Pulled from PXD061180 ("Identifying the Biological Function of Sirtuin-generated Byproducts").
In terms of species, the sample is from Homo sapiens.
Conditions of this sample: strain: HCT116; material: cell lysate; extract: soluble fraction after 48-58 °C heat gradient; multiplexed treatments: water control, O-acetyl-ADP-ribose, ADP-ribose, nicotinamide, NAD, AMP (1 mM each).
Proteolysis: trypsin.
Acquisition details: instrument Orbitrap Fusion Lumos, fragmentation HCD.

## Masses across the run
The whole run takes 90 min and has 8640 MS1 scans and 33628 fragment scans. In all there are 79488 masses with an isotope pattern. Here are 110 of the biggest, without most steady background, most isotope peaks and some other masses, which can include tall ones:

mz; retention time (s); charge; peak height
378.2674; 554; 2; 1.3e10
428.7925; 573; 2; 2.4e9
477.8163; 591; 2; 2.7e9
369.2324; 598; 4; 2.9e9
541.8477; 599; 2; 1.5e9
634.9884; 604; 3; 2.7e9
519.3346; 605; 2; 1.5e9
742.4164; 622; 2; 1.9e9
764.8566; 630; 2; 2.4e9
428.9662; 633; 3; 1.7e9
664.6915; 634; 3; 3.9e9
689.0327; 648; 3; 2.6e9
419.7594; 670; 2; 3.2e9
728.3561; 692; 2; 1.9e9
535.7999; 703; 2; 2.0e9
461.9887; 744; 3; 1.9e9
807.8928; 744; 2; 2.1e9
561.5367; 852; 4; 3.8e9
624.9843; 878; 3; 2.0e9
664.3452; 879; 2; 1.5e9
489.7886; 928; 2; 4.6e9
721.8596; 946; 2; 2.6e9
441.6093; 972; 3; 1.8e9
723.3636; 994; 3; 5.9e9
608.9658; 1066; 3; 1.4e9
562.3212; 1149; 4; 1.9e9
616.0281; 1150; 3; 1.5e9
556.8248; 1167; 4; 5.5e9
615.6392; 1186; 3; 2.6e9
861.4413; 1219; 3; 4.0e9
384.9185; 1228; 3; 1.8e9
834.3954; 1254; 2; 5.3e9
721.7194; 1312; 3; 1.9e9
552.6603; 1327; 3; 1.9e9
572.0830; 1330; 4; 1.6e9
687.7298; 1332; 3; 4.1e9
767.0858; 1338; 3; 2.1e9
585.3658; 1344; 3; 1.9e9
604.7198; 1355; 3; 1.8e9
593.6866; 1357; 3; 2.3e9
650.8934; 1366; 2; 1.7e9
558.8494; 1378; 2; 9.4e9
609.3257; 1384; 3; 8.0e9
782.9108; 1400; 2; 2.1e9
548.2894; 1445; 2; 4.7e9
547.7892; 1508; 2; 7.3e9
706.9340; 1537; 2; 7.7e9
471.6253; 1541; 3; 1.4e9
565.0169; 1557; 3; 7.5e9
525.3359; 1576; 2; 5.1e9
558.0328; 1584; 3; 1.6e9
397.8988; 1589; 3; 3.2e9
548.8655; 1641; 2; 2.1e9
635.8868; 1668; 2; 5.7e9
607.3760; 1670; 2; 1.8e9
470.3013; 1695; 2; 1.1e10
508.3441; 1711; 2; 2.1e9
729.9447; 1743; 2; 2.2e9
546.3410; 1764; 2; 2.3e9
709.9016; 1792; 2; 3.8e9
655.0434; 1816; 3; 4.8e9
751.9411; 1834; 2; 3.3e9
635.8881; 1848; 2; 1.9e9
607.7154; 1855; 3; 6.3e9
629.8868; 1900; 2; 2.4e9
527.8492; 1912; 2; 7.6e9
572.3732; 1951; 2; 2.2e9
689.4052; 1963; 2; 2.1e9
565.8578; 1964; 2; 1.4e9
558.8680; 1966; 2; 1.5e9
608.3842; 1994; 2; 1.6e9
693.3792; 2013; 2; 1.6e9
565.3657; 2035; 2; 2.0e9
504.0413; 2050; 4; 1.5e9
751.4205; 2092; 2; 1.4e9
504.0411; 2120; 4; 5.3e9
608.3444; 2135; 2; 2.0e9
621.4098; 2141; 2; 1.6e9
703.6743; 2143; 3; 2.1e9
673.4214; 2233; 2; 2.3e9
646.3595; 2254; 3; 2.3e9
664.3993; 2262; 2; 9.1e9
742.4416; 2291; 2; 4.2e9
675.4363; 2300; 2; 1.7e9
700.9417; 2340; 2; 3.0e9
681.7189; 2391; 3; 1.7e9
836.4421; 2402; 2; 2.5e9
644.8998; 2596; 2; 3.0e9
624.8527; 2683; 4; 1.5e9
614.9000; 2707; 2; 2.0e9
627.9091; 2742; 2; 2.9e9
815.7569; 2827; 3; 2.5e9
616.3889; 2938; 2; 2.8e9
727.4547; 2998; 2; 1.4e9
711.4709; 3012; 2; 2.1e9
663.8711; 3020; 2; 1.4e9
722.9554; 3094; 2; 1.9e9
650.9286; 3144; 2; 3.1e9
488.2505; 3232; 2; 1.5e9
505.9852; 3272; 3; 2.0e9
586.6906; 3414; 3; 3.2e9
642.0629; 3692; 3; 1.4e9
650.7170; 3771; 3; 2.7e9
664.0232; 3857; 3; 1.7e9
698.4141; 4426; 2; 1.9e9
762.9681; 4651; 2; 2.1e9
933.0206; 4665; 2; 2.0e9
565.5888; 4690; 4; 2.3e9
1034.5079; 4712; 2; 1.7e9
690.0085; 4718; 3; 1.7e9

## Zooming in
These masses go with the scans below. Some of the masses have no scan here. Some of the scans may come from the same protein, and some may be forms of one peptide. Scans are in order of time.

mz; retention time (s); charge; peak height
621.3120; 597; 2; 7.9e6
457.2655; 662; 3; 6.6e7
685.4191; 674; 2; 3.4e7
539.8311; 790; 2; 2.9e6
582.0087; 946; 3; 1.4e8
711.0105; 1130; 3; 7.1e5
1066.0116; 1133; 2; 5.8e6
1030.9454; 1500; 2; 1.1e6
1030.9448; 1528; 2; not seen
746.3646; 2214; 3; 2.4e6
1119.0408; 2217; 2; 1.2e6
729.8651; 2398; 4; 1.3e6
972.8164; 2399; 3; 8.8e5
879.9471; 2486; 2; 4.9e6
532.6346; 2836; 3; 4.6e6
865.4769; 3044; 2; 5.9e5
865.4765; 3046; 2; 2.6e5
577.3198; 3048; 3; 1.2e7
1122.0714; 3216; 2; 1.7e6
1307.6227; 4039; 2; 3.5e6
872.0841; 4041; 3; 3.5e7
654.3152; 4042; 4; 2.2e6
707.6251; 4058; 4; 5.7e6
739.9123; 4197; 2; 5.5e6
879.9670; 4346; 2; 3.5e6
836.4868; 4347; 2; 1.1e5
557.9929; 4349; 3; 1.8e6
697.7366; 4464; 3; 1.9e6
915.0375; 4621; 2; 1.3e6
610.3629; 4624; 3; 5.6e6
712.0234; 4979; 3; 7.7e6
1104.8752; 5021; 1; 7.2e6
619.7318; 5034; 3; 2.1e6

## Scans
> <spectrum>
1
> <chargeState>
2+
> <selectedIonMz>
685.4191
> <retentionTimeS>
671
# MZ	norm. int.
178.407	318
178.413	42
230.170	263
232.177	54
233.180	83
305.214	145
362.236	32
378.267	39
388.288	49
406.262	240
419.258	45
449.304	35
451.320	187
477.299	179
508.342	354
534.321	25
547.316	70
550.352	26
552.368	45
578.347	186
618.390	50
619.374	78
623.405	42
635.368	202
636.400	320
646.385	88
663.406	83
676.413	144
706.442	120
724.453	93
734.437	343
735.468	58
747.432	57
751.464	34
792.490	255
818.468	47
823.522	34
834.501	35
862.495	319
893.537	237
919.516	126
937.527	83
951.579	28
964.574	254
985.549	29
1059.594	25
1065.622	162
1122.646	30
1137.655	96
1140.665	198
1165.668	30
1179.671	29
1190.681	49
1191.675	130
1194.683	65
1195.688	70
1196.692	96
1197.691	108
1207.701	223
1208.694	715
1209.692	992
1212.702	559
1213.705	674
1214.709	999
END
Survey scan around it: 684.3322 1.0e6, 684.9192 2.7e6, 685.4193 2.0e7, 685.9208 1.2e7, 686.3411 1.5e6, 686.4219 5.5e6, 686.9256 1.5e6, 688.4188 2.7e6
Match: [TMTpro]-TATGVQGK[TMTpro] [0.99]
Fragment assignments: y1 = 451.320, y2 = 508.342, y3 = 636.400, y4 = 735.468, y5 = 792.490, y6 = 893.537, y7 = 964.574, b1 = 406.262, b2 = 477.299, b3 = 578.347, b4 = 635.368, b5 = 734.437, b6 = 862.495, b7 = 919.516, y3-18 = 618.390, y3-17 = 619.374, a1 = 378.267, a2 = 449.304, a3 = 550.352, a5 = 706.442, a6 = 834.501, prec-18^2 = 676.413, intact tag = 305.214

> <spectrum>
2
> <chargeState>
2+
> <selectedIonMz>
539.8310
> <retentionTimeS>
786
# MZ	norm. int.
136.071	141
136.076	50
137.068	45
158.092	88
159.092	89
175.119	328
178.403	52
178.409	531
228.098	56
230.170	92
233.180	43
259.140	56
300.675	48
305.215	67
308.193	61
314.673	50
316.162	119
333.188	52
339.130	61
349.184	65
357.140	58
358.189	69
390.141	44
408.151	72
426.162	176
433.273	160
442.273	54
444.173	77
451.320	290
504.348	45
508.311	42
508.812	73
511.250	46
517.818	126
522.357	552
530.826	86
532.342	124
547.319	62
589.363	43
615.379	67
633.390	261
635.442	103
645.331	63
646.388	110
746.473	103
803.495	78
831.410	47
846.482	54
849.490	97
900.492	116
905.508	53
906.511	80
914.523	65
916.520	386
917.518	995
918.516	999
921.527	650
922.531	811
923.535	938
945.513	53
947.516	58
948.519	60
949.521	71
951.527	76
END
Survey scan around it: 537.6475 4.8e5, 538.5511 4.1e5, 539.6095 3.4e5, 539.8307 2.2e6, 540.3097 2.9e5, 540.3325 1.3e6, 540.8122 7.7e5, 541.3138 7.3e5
Match: [TMTpro]-QVTIGTR [0.99]
Fragment assignments: y1 = 175.119, y3 = 333.188, y5 = 547.319, y6 = 646.388, b1 = 433.273, b2 = 532.342, b3 = 633.390, b4 = 746.473, b5 = 803.495, y1-17 = 158.092, y2-17 = 259.140, y3-17 = 316.162, b3-18 = 615.379, a2 = 504.348, prec-18^2 = 530.826, intact tag = 305.215

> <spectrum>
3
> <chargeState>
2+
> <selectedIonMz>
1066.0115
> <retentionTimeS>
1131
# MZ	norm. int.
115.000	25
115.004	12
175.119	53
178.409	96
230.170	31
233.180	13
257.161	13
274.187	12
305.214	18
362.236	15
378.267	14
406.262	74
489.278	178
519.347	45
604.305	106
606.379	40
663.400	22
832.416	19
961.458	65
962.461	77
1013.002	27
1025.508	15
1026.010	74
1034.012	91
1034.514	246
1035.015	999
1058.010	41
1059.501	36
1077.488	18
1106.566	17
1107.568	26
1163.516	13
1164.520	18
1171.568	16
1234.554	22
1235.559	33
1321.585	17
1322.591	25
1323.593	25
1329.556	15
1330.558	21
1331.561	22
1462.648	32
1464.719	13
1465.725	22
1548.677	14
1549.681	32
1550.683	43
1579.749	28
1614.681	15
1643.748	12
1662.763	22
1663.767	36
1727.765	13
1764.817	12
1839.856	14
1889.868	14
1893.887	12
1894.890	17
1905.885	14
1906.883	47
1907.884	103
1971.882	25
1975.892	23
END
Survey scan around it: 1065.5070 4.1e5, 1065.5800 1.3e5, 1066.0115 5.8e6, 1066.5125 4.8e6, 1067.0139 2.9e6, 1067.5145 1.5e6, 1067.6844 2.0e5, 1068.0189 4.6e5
Match: [TMTpro]-TLSGM[Oxidation]SASDELDDSQVR [0.99]
Fragment assignments: y1 = 175.119, y2 = 274.187, y4 = 489.278, y5 = 604.305, y7 = 832.416, y8 = 961.458, y10 = 1163.516, y11 = 1234.554, y12 = 1321.585, b1 = 406.262, b2 = 519.347, b3 = 606.379, b4 = 663.400, y2-17 = 257.161, y15-64 = 1548.677, b9-64 = 1106.566, a1 = 378.267, prec-64^2 = 1034.012, intact tag = 305.214, y8 isotope = 962.461, y10 isotope = 1164.520, y11 isotope = 1235.559, y12 isotope = 1322.591, y12 2nd isotope = 1323.593

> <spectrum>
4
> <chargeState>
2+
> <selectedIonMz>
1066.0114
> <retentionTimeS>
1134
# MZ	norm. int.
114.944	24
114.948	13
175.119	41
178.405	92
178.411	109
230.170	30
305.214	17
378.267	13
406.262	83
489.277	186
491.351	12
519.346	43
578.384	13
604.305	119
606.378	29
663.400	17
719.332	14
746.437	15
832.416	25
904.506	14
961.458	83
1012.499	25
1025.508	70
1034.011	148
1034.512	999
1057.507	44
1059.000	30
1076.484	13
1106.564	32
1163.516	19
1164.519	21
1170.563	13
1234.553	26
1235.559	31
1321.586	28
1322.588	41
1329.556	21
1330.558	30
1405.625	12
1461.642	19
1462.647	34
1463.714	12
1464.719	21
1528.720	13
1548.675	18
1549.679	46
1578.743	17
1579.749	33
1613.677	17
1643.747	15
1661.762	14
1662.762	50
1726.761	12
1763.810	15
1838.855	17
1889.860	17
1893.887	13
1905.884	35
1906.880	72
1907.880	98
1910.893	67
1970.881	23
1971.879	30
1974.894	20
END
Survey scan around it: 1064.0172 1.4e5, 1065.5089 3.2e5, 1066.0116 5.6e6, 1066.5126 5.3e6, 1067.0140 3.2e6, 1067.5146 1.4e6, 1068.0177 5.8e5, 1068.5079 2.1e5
Same precursor as scan 3 and at about the same time. Shared peaks include that scan's y1, y4, y5, y7, y8, y10, y11 and y12.
Match: [TMTpro]-TLSGM[Oxidation]SASDELDDSQVR [0.99]
Fragment assignments: y1 = 175.119, y4 = 489.277, y5 = 604.305, y6 = 719.332, y7 = 832.416, y8 = 961.458, y9 = 1076.484, y10 = 1163.516, y11 = 1234.553, y12 = 1321.586, b1 = 406.262, b2 = 519.346, b3 = 606.378, b4 = 663.400, b9 = 1170.563, y14-64 = 1461.642, y15-64 = 1548.675, y16-64 = 1661.762, b5-64 = 746.437, b7-64 = 904.506, b9-64 = 1106.564, b12-64 = 1463.714, b13-64 = 1578.743, a1 = 378.267, a2 = 491.351, a3 = 578.384, prec-64^2 = 1034.011, intact tag = 305.214, y10 isotope = 1164.519, y11 isotope = 1235.559, y12 isotope = 1322.588, b12-64 isotope = 1464.719

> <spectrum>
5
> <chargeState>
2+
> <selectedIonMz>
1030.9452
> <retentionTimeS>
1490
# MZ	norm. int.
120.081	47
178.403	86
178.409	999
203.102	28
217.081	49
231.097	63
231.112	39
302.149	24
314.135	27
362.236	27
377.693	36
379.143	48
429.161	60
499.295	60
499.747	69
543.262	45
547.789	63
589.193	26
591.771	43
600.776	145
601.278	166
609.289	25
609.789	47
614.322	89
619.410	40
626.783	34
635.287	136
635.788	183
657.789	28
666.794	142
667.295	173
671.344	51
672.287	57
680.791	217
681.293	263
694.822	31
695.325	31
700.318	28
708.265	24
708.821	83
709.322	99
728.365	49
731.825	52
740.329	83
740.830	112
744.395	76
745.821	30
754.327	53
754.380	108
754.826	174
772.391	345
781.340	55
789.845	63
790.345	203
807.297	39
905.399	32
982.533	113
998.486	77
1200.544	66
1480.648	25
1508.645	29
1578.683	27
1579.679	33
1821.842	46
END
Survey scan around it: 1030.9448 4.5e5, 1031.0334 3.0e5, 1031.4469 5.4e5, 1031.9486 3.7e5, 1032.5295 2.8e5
Match: [TMTpro]-GHDGTPESDC[Carbamidomethyl]FAFTES [0.99]
Fragment assignments: b1 = 362.236, b2 = 499.295, b3 = 614.322, b4 = 671.344, b5 = 772.391, b7 = 998.486, b8^2 = 543.262, b9 = 1200.544, b9^2 = 600.776, b10^2 = 680.791, b11^2 = 754.327, b12 = 1578.683, b12^2 = 789.845, y2-18 = 217.081, b5-18 = 754.380, b9-18^2 = 591.771, a5 = 744.395, internal PES = 314.135, internal C[Carbamidomethyl]FA = 379.143, internal PESD = 429.161, internal PESDC[Carbamidomethyl] = 589.193, Imm-F = 120.081, b9^2 isotope = 601.278, b10^2 isotope = 681.293, b12 isotope = 1579.679

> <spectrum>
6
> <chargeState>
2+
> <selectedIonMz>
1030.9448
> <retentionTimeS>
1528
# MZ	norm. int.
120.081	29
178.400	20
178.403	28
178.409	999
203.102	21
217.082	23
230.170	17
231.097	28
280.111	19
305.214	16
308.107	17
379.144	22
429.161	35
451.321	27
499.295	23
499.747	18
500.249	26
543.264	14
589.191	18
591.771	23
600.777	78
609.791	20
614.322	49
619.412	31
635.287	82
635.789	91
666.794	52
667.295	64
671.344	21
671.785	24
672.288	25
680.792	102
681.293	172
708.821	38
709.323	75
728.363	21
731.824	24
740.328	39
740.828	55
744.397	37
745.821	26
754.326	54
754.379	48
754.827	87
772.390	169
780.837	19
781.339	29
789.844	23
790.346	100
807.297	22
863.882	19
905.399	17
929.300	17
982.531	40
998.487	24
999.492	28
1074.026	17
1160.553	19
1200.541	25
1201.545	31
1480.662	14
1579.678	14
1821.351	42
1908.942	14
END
The same precursor as scan 5. Recurring here: that scan's b5, b7, b8^2, b9, b9^2, b10^2, b11^2 and b12^2.
Match: [TMTpro]-GHDGTPESDC[Carbamidomethyl]FAFTES [0.99]
Fragment assignments: b2 = 499.295, b3 = 614.322, b4 = 671.344, b5 = 772.390, b7 = 998.487, b8^2 = 543.264, b9 = 1200.541, b9^2 = 600.777, b10^2 = 680.792, b11^2 = 754.326, b12^2 = 789.844, y2-18 = 217.082, b5-18 = 754.379, b9-18^2 = 591.771, b10-18^2 = 671.785, b12-18^2 = 780.837, a5 = 744.397, internal C[Carbamidomethyl]FA = 379.144, internal PESD = 429.161, internal PESDC[Carbamidomethyl] = 589.191, Imm-F = 120.081, intact tag = 305.214, b10-18^2 isotope = 672.288, b11^2 isotope = 754.827, b12-18^2 isotope = 781.339, b7 isotope = 999.492, b9 isotope = 1201.545

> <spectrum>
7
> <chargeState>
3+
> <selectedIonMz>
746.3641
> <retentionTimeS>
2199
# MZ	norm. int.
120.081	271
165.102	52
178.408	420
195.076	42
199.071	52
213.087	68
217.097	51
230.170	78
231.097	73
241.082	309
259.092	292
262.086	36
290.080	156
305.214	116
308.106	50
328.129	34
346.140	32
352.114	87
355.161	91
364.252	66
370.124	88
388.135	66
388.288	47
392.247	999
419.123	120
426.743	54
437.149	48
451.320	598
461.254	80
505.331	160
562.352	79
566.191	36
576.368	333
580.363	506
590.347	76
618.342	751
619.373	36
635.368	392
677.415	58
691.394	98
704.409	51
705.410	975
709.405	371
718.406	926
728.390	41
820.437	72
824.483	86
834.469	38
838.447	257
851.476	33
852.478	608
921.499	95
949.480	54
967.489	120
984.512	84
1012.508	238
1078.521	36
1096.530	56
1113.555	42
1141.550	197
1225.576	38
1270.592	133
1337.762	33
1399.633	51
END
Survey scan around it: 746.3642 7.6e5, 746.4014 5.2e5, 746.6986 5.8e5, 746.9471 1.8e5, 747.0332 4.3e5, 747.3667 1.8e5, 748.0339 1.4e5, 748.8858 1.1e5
Match: [TMTpro]-SLAEFC[Carbamidomethyl]EEEEEEK[TMTpro] [0.99]
Fragment assignments: y1 = 451.320, y2 = 580.363, y3 = 709.405, y4 = 838.447, y5 = 967.489, y6 = 1096.530, y7 = 1225.576, b1 = 392.247, b2 = 505.331, b3 = 576.368, b4 = 705.410, b5 = 852.478, b6 = 1012.508, b7 = 1141.550, b8 = 1270.592, b9 = 1399.633, y2-18 = 562.352, y3-18 = 691.394, y4-18 = 820.437, y5-18 = 949.480, y6-18 = 1078.521, b5-18 = 834.469, a1 = 364.252, a4 = 677.415, a5 = 824.483, a6 = 984.512, a7 = 1113.555, internal EE-28 = 231.097, internal EE-18 = 241.082, internal EE = 259.092, internal C[Carbamidomethyl]E-28 = 262.086, internal C[Carbamidomethyl]E = 290.080, internal FC[Carbamidomethyl] = 308.106, internal EEE-18 = 370.124, internal EEE = 388.135, internal C[Carbamidomethyl]EE = 419.123, internal EFC[Carbamidomethyl] = 437.149, internal EFC[Carbamidomethyl]E = 566.191, Imm-F = 120.081, intact tag = 305.214

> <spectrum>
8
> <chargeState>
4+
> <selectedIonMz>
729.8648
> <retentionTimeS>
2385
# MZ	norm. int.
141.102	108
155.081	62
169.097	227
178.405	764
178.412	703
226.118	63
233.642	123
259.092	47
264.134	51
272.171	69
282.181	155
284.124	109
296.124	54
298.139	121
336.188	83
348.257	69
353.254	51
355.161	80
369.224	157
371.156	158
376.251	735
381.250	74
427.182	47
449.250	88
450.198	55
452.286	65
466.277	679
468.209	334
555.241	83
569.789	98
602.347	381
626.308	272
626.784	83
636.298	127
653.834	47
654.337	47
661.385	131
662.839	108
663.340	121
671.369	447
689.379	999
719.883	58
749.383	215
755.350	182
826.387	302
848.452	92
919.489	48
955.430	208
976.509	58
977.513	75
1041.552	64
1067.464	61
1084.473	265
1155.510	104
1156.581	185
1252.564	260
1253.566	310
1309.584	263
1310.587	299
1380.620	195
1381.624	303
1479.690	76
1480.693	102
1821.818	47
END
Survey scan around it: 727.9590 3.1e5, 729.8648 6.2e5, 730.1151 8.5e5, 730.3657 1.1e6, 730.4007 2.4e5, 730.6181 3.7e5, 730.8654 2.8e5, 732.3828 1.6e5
Match: [TMTpro]-APESPPSADPALVAGPAEEAEC[Carbamidomethyl]PPPR [0.99]
Fragment assignments: y2 = 272.171, y3 = 369.224, y4 = 466.277, y4^2 = 233.642, y5 = 626.308, y6 = 755.350, y7 = 826.387, y8 = 955.430, y9 = 1084.473, y10 = 1155.510, y11 = 1252.564, y11^2 = 626.784, y12 = 1309.584, y13 = 1380.620, y14 = 1479.690, b1 = 376.251, b3 = 602.347, b4 = 689.379, b8 = 1041.552, b9 = 1156.581, y4-17 = 449.250, b4-18 = 671.369, a1 = 348.257, a4 = 661.385, internal PA-28 = 141.102, internal GP = 155.081, internal PA = 169.097, internal AGP = 226.118, internal EE = 259.092, internal PAL = 282.181, internal ADP = 284.124, internal PAE = 298.139, internal ADPA = 355.161, internal PSAD = 371.156, internal PALV = 381.250, internal PAEE = 427.182, internal PALVA = 452.286, internal PPSAD = 468.209, y11 isotope = 1253.566, y12 isotope = 1310.587, y13 isotope = 1381.624, y14 isotope = 1480.693

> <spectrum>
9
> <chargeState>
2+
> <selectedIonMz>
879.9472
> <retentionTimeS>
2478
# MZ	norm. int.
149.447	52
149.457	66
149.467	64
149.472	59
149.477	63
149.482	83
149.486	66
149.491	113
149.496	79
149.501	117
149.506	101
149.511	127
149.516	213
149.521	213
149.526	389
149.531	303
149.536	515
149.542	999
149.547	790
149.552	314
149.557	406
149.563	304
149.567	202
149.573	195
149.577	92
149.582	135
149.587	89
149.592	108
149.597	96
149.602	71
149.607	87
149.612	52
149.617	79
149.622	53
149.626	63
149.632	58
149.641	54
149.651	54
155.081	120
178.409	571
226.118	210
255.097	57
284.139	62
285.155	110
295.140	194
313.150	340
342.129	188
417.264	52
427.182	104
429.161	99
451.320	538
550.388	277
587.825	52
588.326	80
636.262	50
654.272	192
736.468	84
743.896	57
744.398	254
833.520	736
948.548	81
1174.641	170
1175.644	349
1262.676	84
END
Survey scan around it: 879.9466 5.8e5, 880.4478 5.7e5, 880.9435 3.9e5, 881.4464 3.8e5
Match: [Acetyl]-TEPGASPEDPWVK[TMTpro] [0.99]
Fragment assignments: y1 = 451.320, y2 = 550.388, y3 = 736.468, y4 = 833.520, y5 = 948.548, y7 = 1174.641, y7^2 = 587.825, y11^2 = 743.896, b4 = 427.182, b2-18 = 255.097

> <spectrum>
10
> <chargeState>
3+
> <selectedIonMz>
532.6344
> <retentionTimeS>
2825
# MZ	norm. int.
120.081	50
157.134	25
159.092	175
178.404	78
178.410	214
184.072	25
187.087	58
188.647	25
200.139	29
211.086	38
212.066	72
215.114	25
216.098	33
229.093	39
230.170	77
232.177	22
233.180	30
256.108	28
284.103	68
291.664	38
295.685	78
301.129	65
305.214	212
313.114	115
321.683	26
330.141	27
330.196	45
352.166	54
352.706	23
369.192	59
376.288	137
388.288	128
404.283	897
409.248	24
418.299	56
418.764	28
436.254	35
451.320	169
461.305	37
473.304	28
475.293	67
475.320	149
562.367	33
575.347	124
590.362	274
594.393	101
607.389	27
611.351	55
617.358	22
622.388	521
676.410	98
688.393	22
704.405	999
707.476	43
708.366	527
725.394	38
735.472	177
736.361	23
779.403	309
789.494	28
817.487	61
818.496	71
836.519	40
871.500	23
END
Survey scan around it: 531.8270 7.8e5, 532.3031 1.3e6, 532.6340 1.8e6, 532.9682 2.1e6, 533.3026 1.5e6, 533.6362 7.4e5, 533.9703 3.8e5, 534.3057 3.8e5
Match: [TMTpro]-VWNLAN[Ammonia-loss]C[Carbamidomethyl]K[TMTpro] [0.40]
Fragment assignments: y1 = 451.320, y2 = 611.351, y3 = 708.366, y4 = 779.403, b1 = 404.283, b2 = 590.362, b3 = 704.405, b4 = 817.487, b5-17 = 871.500, a1 = 376.288, a2 = 562.367, a3 = 676.410, a4 = 789.494, internal WN = 301.129, Imm-W = 159.092, intact tag = 305.214

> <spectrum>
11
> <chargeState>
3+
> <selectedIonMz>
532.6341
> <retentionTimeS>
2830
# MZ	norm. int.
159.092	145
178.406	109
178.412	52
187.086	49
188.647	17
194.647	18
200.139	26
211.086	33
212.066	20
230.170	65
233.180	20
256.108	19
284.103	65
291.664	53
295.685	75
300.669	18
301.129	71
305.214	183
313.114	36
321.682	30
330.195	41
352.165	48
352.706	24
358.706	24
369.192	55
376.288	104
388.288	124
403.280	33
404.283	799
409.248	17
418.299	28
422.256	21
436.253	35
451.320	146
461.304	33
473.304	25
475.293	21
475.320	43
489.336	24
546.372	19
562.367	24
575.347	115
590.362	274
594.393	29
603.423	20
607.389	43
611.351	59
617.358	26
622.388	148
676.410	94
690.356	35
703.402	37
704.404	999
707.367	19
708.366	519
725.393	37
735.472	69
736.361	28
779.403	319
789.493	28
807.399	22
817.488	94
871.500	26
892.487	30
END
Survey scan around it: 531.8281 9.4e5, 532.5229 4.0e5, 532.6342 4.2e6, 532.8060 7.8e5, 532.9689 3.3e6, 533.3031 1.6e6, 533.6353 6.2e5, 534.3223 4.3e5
Match: [TMTpro]-VWNLAN[Ammonia-loss]C[Carbamidomethyl]K[TMTpro] [0.65]
Fragment assignments: y1 = 451.320, y2 = 611.351, y3 = 708.366, y4 = 779.403, y5 = 892.487, b1 = 404.283, b2 = 590.362, b3 = 704.404, b4 = 817.488, y3-18 = 690.356, b5-17 = 871.500, a1 = 376.288, a2 = 562.367, a3 = 676.410, a4 = 789.493, internal WN = 301.129, Imm-W = 159.092, intact tag = 305.214

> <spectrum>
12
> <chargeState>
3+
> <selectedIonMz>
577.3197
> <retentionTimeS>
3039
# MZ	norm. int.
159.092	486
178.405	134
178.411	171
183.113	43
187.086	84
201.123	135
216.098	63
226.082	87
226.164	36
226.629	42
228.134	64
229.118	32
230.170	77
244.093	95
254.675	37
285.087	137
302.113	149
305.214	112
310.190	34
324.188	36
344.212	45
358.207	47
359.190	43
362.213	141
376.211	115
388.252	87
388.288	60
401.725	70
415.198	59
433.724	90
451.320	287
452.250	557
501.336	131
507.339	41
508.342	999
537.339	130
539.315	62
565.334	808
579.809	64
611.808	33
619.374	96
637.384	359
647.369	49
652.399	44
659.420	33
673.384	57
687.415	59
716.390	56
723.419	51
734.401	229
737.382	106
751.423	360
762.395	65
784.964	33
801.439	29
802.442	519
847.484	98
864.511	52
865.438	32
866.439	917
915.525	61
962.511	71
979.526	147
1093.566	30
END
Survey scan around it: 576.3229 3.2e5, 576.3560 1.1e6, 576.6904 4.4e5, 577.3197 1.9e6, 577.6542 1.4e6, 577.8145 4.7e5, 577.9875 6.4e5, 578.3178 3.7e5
Match: [TMTpro]-M[Oxidation]LWDLNEGK[TMTpro] [0.99]
Fragment assignments: y1 = 451.320, y1^2 = 226.164, y2 = 508.342, y2^2 = 254.675, y3 = 637.384, y5 = 864.511, b1 = 452.250, b2 = 565.334, b4 = 866.439, b5 = 979.526, b6 = 1093.566, y3-18 = 619.374, y3-18^2 = 310.190, y4-17 = 734.401, y5-17 = 847.484, y6-17 = 962.511, b2-64 = 501.336, b3-64 = 687.415, b4-64 = 802.442, b5-64 = 915.525, a2 = 537.339, a3 = 723.419, internal DL-28 = 201.123, internal NE-28 = 216.098, internal NE-18 = 226.082, internal LN = 228.134, internal DL = 229.118, internal NE = 244.093, internal WD = 302.113, internal LWD = 415.198, Imm-W = 159.092, intact tag = 305.214

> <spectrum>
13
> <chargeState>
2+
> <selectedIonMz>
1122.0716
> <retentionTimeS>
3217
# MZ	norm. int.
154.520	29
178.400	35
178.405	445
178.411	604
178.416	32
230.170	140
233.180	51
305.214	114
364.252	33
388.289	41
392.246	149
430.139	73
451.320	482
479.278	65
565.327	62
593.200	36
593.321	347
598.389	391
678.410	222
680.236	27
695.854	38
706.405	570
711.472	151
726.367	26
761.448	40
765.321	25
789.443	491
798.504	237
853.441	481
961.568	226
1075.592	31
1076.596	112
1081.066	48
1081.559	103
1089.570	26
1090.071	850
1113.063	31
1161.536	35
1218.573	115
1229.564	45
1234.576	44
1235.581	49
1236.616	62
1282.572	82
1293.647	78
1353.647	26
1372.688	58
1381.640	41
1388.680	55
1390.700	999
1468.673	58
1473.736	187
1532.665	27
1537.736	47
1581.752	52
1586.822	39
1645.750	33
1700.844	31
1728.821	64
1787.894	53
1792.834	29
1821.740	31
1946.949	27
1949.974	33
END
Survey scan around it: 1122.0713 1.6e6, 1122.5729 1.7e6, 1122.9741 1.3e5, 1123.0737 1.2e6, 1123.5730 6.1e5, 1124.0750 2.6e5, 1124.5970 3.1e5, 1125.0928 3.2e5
Match: [TMTpro]-SSNLM[Oxidation]PGC[Carbamidomethyl]DYSLFK[TMTpro] [0.99]
Fragment assignments: y1 = 451.320, y2 = 598.389, y3 = 711.472, y4 = 798.504, y5 = 961.568, y6 = 1076.596, y7 = 1236.616, y8 = 1293.647, y9 = 1390.700, y9^2 = 695.854, y10 = 1537.736, b1 = 392.246, b2 = 479.278, b3 = 593.321, b4 = 706.405, b5 = 853.441, b9 = 1282.572, b11 = 1532.665, b12 = 1645.750, b13 = 1792.834, y9-18 = 1372.688, y10-64 = 1473.736, y11-64 = 1586.822, y13-64 = 1787.894, b5-64 = 789.443, b9-64 = 1218.573, b10-64 = 1381.640, b11-64 = 1468.673, b12-64 = 1581.752, b13-64 = 1728.821, a1 = 364.252, a3 = 565.327, a4 = 678.410, prec-64^2 = 1090.071, prec-18^2 = 1113.063, internal PGC[Carbamidomethyl]D = 430.139, internal PGC[Carbamidomethyl]DY = 593.200, internal PGC[Carbamidomethyl]DYS = 680.236, intact tag = 305.214

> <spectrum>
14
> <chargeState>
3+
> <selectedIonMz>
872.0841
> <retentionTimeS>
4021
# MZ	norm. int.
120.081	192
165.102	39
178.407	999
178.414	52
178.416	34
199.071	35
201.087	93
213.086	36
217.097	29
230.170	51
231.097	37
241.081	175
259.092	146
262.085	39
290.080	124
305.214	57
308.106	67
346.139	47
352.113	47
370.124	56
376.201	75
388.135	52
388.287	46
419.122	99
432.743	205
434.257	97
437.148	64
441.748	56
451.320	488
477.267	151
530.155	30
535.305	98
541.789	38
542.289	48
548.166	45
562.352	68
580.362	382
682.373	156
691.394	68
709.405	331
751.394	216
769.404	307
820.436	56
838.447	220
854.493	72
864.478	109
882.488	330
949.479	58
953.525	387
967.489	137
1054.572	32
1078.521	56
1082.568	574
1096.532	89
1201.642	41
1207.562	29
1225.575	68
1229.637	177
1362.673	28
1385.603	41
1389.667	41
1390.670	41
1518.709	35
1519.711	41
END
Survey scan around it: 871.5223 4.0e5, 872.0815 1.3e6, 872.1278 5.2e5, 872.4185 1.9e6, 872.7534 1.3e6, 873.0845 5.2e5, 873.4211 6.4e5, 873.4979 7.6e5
Relative to scan 7, the neutral mass is about 377.16 Da heavier. Recurring here: scan 7's y1, y2, y3, y4, y5, y6 and y7. Moved by the same mass: that scan's b1 to 769.404 (b4 here), b2 to 882.488 (b5 here), b3 to 953.525 (b6 here), b4 to 1082.568 (b7 here), b5 to 1229.637 (b8 here).
Match: [TMTpro]-ETFSLAEFC[Carbamidomethyl]EEEEEEK[TMTpro] [0.99]
Fragment assignments: y1 = 451.320, y2 = 580.362, y3 = 709.405, y4 = 838.447, y5 = 967.489, y6 = 1096.532, y7 = 1225.575, y8 = 1385.603, b1 = 434.257, b2 = 535.305, b3 = 682.373, b4 = 769.404, b5 = 882.488, b6 = 953.525, b7 = 1082.568, b8 = 1229.637, b9 = 1389.667, b10 = 1518.709, y2-18 = 562.352, y3-18 = 691.394, y4-18 = 820.436, y5-18 = 949.479, y6-18 = 1078.521, y7-18 = 1207.562, b4-18 = 751.394, b5-18 = 864.478, a5 = 854.493, a7 = 1054.572, a8 = 1201.642, internal AE = 201.087, internal EE-28 = 231.097, internal EE-18 = 241.081, internal EE = 259.092, internal C[Carbamidomethyl]E-28 = 262.085, internal C[Carbamidomethyl]E = 290.080, internal FC[Carbamidomethyl] = 308.106, internal EEE-18 = 370.124, internal EEE = 388.135, internal C[Carbamidomethyl]EE = 419.122, internal EFC[Carbamidomethyl] = 437.148, internal C[Carbamidomethyl]EEE = 548.166, Imm-F = 120.081, intact tag = 305.214, b9 isotope = 1390.670, b10 isotope = 1519.711

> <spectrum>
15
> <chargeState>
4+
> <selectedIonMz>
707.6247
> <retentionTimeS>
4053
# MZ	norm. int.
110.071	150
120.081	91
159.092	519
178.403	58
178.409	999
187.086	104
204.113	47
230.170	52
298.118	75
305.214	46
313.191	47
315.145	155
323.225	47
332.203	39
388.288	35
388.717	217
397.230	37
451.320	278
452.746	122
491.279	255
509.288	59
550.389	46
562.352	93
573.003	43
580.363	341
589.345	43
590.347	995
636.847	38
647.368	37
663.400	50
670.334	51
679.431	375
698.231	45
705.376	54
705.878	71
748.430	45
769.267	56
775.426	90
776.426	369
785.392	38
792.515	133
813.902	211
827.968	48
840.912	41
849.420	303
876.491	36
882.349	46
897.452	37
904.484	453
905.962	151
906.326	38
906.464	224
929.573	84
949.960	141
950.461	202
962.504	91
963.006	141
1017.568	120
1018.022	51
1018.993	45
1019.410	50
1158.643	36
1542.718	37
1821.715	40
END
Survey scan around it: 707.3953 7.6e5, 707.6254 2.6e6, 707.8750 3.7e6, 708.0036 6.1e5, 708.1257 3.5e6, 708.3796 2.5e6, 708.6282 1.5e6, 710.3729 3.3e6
Match: [TMTpro]-GEVWQLLAGC[Carbamidomethyl]HNNDHLVEK[TMTpro] [0.99]
Fragment assignments: y1 = 451.320, y2 = 580.363, y3 = 679.431, y4 = 792.515, y5 = 929.573, y7 = 1158.643, y8^2 = 636.847, y9^2 = 705.376, y10^2 = 785.392, y11^2 = 813.902, y12^2 = 849.420, y13^2 = 905.962, y14^2 = 962.504, b2 = 491.279, b3 = 590.347, b4 = 776.426, b5 = 904.484, b6 = 1017.568, b14^2 = 949.960, y12-17^2 = 840.912, y13-17^2 = 897.452, y15-17^2 = 1018.022, a3 = 562.352, a4 = 748.430, a5 = 876.491, internal WQ = 315.145, Imm-H = 110.071, Imm-W = 159.092, intact tag = 305.214, y9^2 isotope = 705.878, y13^2 isotope = 906.464, b14^2 isotope = 950.461, y14^2 isotope = 963.006

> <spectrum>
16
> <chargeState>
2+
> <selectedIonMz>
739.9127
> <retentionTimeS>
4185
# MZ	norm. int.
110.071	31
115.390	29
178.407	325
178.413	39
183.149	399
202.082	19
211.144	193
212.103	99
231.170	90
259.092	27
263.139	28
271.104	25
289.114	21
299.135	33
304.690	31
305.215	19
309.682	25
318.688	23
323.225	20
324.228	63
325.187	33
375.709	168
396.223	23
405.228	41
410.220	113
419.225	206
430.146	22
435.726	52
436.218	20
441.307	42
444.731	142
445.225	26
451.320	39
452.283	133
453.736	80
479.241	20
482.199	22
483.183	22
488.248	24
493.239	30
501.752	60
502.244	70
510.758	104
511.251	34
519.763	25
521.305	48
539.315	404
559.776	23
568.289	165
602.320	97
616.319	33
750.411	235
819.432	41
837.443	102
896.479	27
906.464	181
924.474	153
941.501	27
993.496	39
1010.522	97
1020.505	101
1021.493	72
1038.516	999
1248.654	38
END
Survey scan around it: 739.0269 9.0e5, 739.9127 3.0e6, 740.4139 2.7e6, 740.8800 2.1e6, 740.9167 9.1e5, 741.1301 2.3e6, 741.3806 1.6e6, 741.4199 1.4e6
Match: [TMTpro]-FSPNSSNPIIV [0.99]
Fragment assignments: y2 = 231.170, y4 = 441.307, b1 = 452.283, b2 = 539.315, b4 = 750.411, b5 = 837.443, b6 = 924.474, b7 = 1038.516, b9 = 1248.654, y10-17 = 1010.522, b2-18 = 521.305, b5-18 = 819.432, b6-18 = 906.464, b7-18 = 1020.505, b7-17 = 1021.493, a6 = 896.479, internal PI-28 = 183.149, internal NS = 202.082, internal PI = 211.144, internal PN = 212.103, internal NSS-18 = 271.104, internal NSS = 289.114, internal SPN = 299.135, internal PII = 324.228, internal NPI = 325.187, intact tag = 305.215

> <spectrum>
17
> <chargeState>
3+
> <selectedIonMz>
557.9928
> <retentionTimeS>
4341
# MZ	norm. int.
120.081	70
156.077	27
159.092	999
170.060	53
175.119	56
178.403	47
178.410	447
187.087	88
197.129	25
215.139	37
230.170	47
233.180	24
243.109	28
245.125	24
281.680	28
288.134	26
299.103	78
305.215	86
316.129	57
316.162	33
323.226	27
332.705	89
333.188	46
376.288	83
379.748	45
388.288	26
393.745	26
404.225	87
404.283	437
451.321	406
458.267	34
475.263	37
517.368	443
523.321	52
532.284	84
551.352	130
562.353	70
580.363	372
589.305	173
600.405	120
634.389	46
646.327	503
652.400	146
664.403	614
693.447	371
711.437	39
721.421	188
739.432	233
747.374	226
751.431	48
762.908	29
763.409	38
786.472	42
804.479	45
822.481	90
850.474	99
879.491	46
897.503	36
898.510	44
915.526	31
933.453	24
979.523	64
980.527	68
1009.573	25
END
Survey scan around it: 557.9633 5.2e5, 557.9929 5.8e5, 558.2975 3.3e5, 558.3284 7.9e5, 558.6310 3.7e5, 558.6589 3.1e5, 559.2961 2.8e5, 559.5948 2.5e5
Match: [TMTpro]-VLM[Oxidation]WELEK[TMTpro] [0.99]
Fragment assignments: y1 = 451.321, y2 = 580.363, y3 = 693.447, b1 = 404.283, b2 = 517.368, b3 = 664.403, b5 = 979.523, y2-18 = 562.353, y2-18^2 = 281.680, y4-18 = 804.479, b3-64 = 600.405, b5-64 = 915.526, a1 = 376.288, internal WE-28 = 288.134, internal WE = 316.129, Imm-W = 159.092, intact tag = 305.215, b5 isotope = 980.527

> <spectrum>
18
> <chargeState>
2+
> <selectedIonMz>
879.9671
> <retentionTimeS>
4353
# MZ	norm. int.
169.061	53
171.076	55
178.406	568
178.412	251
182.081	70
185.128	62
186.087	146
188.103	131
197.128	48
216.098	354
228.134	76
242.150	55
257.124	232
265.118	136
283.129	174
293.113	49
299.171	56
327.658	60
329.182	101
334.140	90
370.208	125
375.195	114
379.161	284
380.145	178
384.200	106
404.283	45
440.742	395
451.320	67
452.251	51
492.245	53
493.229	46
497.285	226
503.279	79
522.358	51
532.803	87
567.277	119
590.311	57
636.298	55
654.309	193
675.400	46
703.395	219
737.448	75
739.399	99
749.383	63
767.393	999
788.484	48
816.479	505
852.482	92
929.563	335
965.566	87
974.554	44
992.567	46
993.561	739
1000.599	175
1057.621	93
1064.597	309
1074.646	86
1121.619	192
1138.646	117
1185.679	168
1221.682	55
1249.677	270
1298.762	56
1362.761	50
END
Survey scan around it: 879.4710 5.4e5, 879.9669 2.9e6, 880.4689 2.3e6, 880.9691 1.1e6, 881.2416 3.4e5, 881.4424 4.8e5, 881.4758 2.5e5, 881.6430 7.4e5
Match: [TMTpro]-M[Oxidation]DSLLIAGQINTY [0.99]
Fragment assignments: y1 = 182.081, y2 = 283.129, b1 = 452.251, b2 = 567.277, b3 = 654.309, b4 = 767.393, b6 = 993.561, b7 = 1064.597, b8 = 1121.619, b9 = 1249.677, b10 = 1362.761, y2-18 = 265.118, y3-18 = 379.161, y3-17 = 380.145, y4-18 = 492.245, y4-17 = 493.229, b2-64 = 503.279, b3-64 = 590.311, b3-18 = 636.298, b4-64 = 703.395, b4-18 = 749.383, b5-64 = 816.479, b6-64 = 929.563, b7-64 = 1000.599, b8-64 = 1057.621, b9-64 = 1185.679, b10-64 = 1298.762, a4 = 739.399, a6 = 965.566, a9 = 1221.682, internal IAG = 242.150, internal AGQ = 257.124, internal GQI = 299.171, internal INT = 329.182, internal IAGQ = 370.208

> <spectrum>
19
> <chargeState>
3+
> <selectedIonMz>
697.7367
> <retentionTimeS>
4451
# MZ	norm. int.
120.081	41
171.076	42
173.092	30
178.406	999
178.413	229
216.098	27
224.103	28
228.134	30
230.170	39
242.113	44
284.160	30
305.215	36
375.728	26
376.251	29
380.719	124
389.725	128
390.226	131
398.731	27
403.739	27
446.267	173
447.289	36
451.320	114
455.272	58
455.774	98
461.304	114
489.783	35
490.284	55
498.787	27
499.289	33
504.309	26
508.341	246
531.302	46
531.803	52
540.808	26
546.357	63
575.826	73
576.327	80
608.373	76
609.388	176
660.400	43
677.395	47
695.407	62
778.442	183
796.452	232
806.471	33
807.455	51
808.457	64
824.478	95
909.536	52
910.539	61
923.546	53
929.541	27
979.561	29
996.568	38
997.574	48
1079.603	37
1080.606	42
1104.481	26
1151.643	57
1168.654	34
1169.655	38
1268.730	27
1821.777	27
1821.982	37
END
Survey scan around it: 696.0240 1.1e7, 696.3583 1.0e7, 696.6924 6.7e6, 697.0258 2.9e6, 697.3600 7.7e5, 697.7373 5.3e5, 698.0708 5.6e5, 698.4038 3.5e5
Match: [TMTpro]-GVFSTISTAVQSTGK[TMTpro] [0.99]
Fragment assignments: y1 = 451.320, y2 = 508.341, y3 = 609.388, y5 = 824.478, y6 = 923.546, b2 = 461.304, b3 = 608.373, b4 = 695.407, b5 = 796.452, b6 = 909.536, b7 = 996.568, b9 = 1168.654, y5-18 = 806.471, y5-17 = 807.455, y5-18^2 = 403.739, b4-18 = 677.395, b5-18 = 778.442, b8-18 = 1079.603, Imm-F = 120.081, intact tag = 305.215, b8-18 isotope = 1080.606, b9 isotope = 1169.655

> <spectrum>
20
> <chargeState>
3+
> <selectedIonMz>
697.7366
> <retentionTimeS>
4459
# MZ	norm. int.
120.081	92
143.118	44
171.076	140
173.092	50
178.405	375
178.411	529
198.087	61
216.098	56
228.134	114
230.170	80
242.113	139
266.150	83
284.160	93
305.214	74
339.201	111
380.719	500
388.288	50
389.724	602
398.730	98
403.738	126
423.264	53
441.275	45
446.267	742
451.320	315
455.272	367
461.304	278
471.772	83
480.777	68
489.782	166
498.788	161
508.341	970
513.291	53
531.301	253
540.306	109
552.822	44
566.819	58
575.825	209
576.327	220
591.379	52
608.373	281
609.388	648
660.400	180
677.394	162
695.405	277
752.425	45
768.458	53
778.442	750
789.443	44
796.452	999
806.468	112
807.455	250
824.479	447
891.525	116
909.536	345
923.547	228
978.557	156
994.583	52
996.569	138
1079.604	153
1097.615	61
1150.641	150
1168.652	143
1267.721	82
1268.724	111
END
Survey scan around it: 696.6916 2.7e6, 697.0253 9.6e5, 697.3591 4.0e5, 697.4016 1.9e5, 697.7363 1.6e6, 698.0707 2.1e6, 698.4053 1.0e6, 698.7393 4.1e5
The same precursor as scan 19 and at about the same time. The peaks in common include scan 19's b6, b7, b9, y1, y2, y3, y5 and y6.
Match: [TMTpro]-GVFSTISTAVQSTGK[TMTpro] [0.99]
Fragment assignments: y1 = 451.320, y2 = 508.341, y3 = 609.388, y5 = 824.479, y6 = 923.547, y7 = 994.583, b2 = 461.304, b3 = 608.373, b4 = 695.405, b5 = 796.452, b6 = 909.536, b7 = 996.569, b8 = 1097.615, b9 = 1168.652, b10 = 1267.721, y3-18 = 591.379, y5-18 = 806.468, y5-17 = 807.455, y5-18^2 = 403.738, b4-18 = 677.394, b5-18 = 778.442, b6-18 = 891.525, b7-18 = 978.557, b8-18 = 1079.604, b9-18 = 1150.641, a5 = 768.458, internal TA = 173.092, internal QS-18 = 198.087, internal QS = 216.098, internal VQ = 228.134, Imm-F = 120.081, intact tag = 305.214, b10 isotope = 1268.724

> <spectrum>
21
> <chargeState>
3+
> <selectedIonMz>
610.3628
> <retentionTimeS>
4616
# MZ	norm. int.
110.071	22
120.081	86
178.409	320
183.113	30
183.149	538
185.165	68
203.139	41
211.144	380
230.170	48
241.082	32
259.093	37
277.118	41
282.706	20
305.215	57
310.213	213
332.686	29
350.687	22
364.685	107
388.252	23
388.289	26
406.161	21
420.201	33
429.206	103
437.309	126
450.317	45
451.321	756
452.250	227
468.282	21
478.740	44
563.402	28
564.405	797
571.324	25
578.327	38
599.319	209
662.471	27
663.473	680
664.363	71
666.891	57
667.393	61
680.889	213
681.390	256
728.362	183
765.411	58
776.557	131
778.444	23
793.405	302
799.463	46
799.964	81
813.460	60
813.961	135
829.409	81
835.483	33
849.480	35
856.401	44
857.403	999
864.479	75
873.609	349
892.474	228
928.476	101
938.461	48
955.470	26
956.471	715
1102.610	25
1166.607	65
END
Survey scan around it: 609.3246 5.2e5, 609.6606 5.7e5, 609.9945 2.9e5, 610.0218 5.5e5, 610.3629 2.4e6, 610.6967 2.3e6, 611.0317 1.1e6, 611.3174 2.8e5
Match: [TMTpro]-M[Oxidation]FEEVPIVIK[TMTpro] [0.99]
Fragment assignments: y1 = 451.321, y2 = 564.405, y2^2 = 282.706, y3 = 663.473, y4 = 776.557, y5 = 873.609, y5^2 = 437.309, b1 = 452.250, b2 = 599.319, b3 = 728.362, b4 = 857.403, b5 = 956.471, b7 = 1166.607, b3-64 = 664.363, b4-64 = 793.405, b5-64 = 892.474, b5-18 = 938.461, b7-64 = 1102.610, a2 = 571.324, a4 = 829.409, a5 = 928.476, internal PI-28 = 183.149, internal PI = 211.144, internal EE-18 = 241.082, internal EE = 259.093, internal FE = 277.118, internal VPI = 310.213, internal FEE = 406.161, Imm-F = 120.081, intact tag = 305.215

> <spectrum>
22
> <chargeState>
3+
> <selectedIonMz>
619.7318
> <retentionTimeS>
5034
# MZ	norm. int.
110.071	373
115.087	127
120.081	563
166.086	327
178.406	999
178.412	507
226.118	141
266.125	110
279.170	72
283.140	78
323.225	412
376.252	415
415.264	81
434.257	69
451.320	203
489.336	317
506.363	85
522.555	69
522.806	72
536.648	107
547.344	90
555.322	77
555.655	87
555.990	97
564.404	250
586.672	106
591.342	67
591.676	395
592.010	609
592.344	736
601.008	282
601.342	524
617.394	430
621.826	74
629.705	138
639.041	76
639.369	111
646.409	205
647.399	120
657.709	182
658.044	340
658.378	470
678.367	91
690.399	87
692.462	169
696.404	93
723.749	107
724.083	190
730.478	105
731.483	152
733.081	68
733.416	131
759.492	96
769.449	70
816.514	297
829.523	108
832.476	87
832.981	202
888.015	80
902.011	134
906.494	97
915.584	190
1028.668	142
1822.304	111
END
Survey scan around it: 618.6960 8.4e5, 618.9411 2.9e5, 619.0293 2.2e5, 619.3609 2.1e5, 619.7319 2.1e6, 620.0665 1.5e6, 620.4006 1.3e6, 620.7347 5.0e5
Match: [TMTpro]-EIVIGVLHQLK[TMTpro] [0.99]
Fragment assignments: y1 = 451.320, y2 = 564.404, y3 = 692.462, y4 = 829.523, y4^2 = 415.264, b1 = 434.257, b2 = 547.344, b3 = 646.409, b4 = 759.492, b5 = 816.514, b6 = 915.584, b7 = 1028.668, b9^2 = 647.399, Imm-H = 110.071

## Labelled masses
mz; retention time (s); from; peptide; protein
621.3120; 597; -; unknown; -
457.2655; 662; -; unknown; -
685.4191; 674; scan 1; [TMTpro]-TATGVQGK[TMTpro]; RABGAP1
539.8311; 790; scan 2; [TMTpro]-QVTIGTR; RACK1
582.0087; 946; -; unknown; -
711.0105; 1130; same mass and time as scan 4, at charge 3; [TMTpro]-TLSGM[Oxidation]SASDELDDSQVR; VPS28
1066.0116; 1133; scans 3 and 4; [TMTpro]-TLSGM[Oxidation]SASDELDDSQVR; VPS28
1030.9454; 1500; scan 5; [TMTpro]-GHDGTPESDC[Carbamidomethyl]FAFTES; RABGAP1
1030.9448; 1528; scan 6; [TMTpro]-GHDGTPESDC[Carbamidomethyl]FAFTES; RABGAP1
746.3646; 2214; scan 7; [TMTpro]-SLAEFC[Carbamidomethyl]EEEEEEK[TMTpro]; FAM114A2
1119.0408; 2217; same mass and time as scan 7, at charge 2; [TMTpro]-SLAEFC[Carbamidomethyl]EEEEEEK[TMTpro]; FAM114A2
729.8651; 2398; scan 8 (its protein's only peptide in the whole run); [TMTpro]-APESPPSADPALVAGPAEEAEC[Carbamidomethyl]PPPR; POLR2M (rests on one peptide)
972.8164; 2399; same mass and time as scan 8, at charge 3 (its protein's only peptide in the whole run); [TMTpro]-APESPPSADPALVAGPAEEAEC[Carbamidomethyl]PPPR; POLR2M (rests on one peptide)
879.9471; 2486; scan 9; [Acetyl]-TEPGASPEDPWVK[TMTpro]; MLX
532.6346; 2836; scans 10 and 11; [TMTpro]-VWNLAN[Ammonia-loss]C[Carbamidomethyl]K[TMTpro] (uncertain); RACK1, if the peptide is right
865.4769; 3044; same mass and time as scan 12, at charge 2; [TMTpro]-M[Oxidation]LWDLNEGK[TMTpro]; RACK1
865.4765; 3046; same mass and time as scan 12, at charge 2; [TMTpro]-M[Oxidation]LWDLNEGK[TMTpro]; RACK1
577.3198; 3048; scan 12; [TMTpro]-M[Oxidation]LWDLNEGK[TMTpro]; RACK1
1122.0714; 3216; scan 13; [TMTpro]-SSNLM[Oxidation]PGC[Carbamidomethyl]DYSLFK[TMTpro]; EIF4E
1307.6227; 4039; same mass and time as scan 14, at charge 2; [TMTpro]-ETFSLAEFC[Carbamidomethyl]EEEEEEK[TMTpro]; FAM114A2
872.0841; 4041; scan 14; [TMTpro]-ETFSLAEFC[Carbamidomethyl]EEEEEEK[TMTpro]; FAM114A2
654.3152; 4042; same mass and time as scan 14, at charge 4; [TMTpro]-ETFSLAEFC[Carbamidomethyl]EEEEEEK[TMTpro]; FAM114A2
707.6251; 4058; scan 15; [TMTpro]-GEVWQLLAGC[Carbamidomethyl]HNNDHLVEK[TMTpro]; RABGAP1
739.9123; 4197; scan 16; [TMTpro]-FSPNSSNPIIV; RACK1
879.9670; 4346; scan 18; [TMTpro]-M[Oxidation]DSLLIAGQINTY; EIF3H
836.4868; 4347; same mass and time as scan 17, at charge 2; [TMTpro]-VLM[Oxidation]WELEK[TMTpro]; EIF3H
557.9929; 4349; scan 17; [TMTpro]-VLM[Oxidation]WELEK[TMTpro]; EIF3H
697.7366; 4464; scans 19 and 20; [TMTpro]-GVFSTISTAVQSTGK[TMTpro]; FAM114A2
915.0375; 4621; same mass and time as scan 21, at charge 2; [TMTpro]-M[Oxidation]FEEVPIVIK[TMTpro]; EIF3H
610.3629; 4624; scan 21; [TMTpro]-M[Oxidation]FEEVPIVIK[TMTpro]; EIF3H
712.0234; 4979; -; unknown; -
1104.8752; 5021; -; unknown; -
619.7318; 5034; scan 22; [TMTpro]-EIVIGVLHQLK[TMTpro]; MLX

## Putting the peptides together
- Scans 1, 5, 6 and 15: 3 peptides of Rab GTPase-activating protein 1 (RABGAP1, Q9Y3P9). These scans cover residues 221-236, 573-591 and 1059-1066 of its 1069 residues.
- Scans 2, 12 and 16: 3 peptides of Small ribosomal subunit protein RACK1 (RACK1, P63244). These scans cover residues 156-166, 217-225 and 311-317 of its 317 residues. Scans 10 and 11 may belong here too.
- Scans 7, 14, 19 and 20: 3 peptides of Protein FAM114A2 (FAM114A2, Q9NRY5). These scans cover residues 153-167 and 288-303 of its 505 residues.
- Scans 9 and 22: 2 peptides of Max-like protein X (MLX, Q9UH92). These scans cover residues 2-14 and 284-294 of its 298 residues.
- Scans 17, 18 and 21: 3 peptides of Eukaryotic translation initiation factor 3 subunit H (EIF3H, O15372). These scans cover residues 197-206, 213-220 and 314-326 of its 352 residues.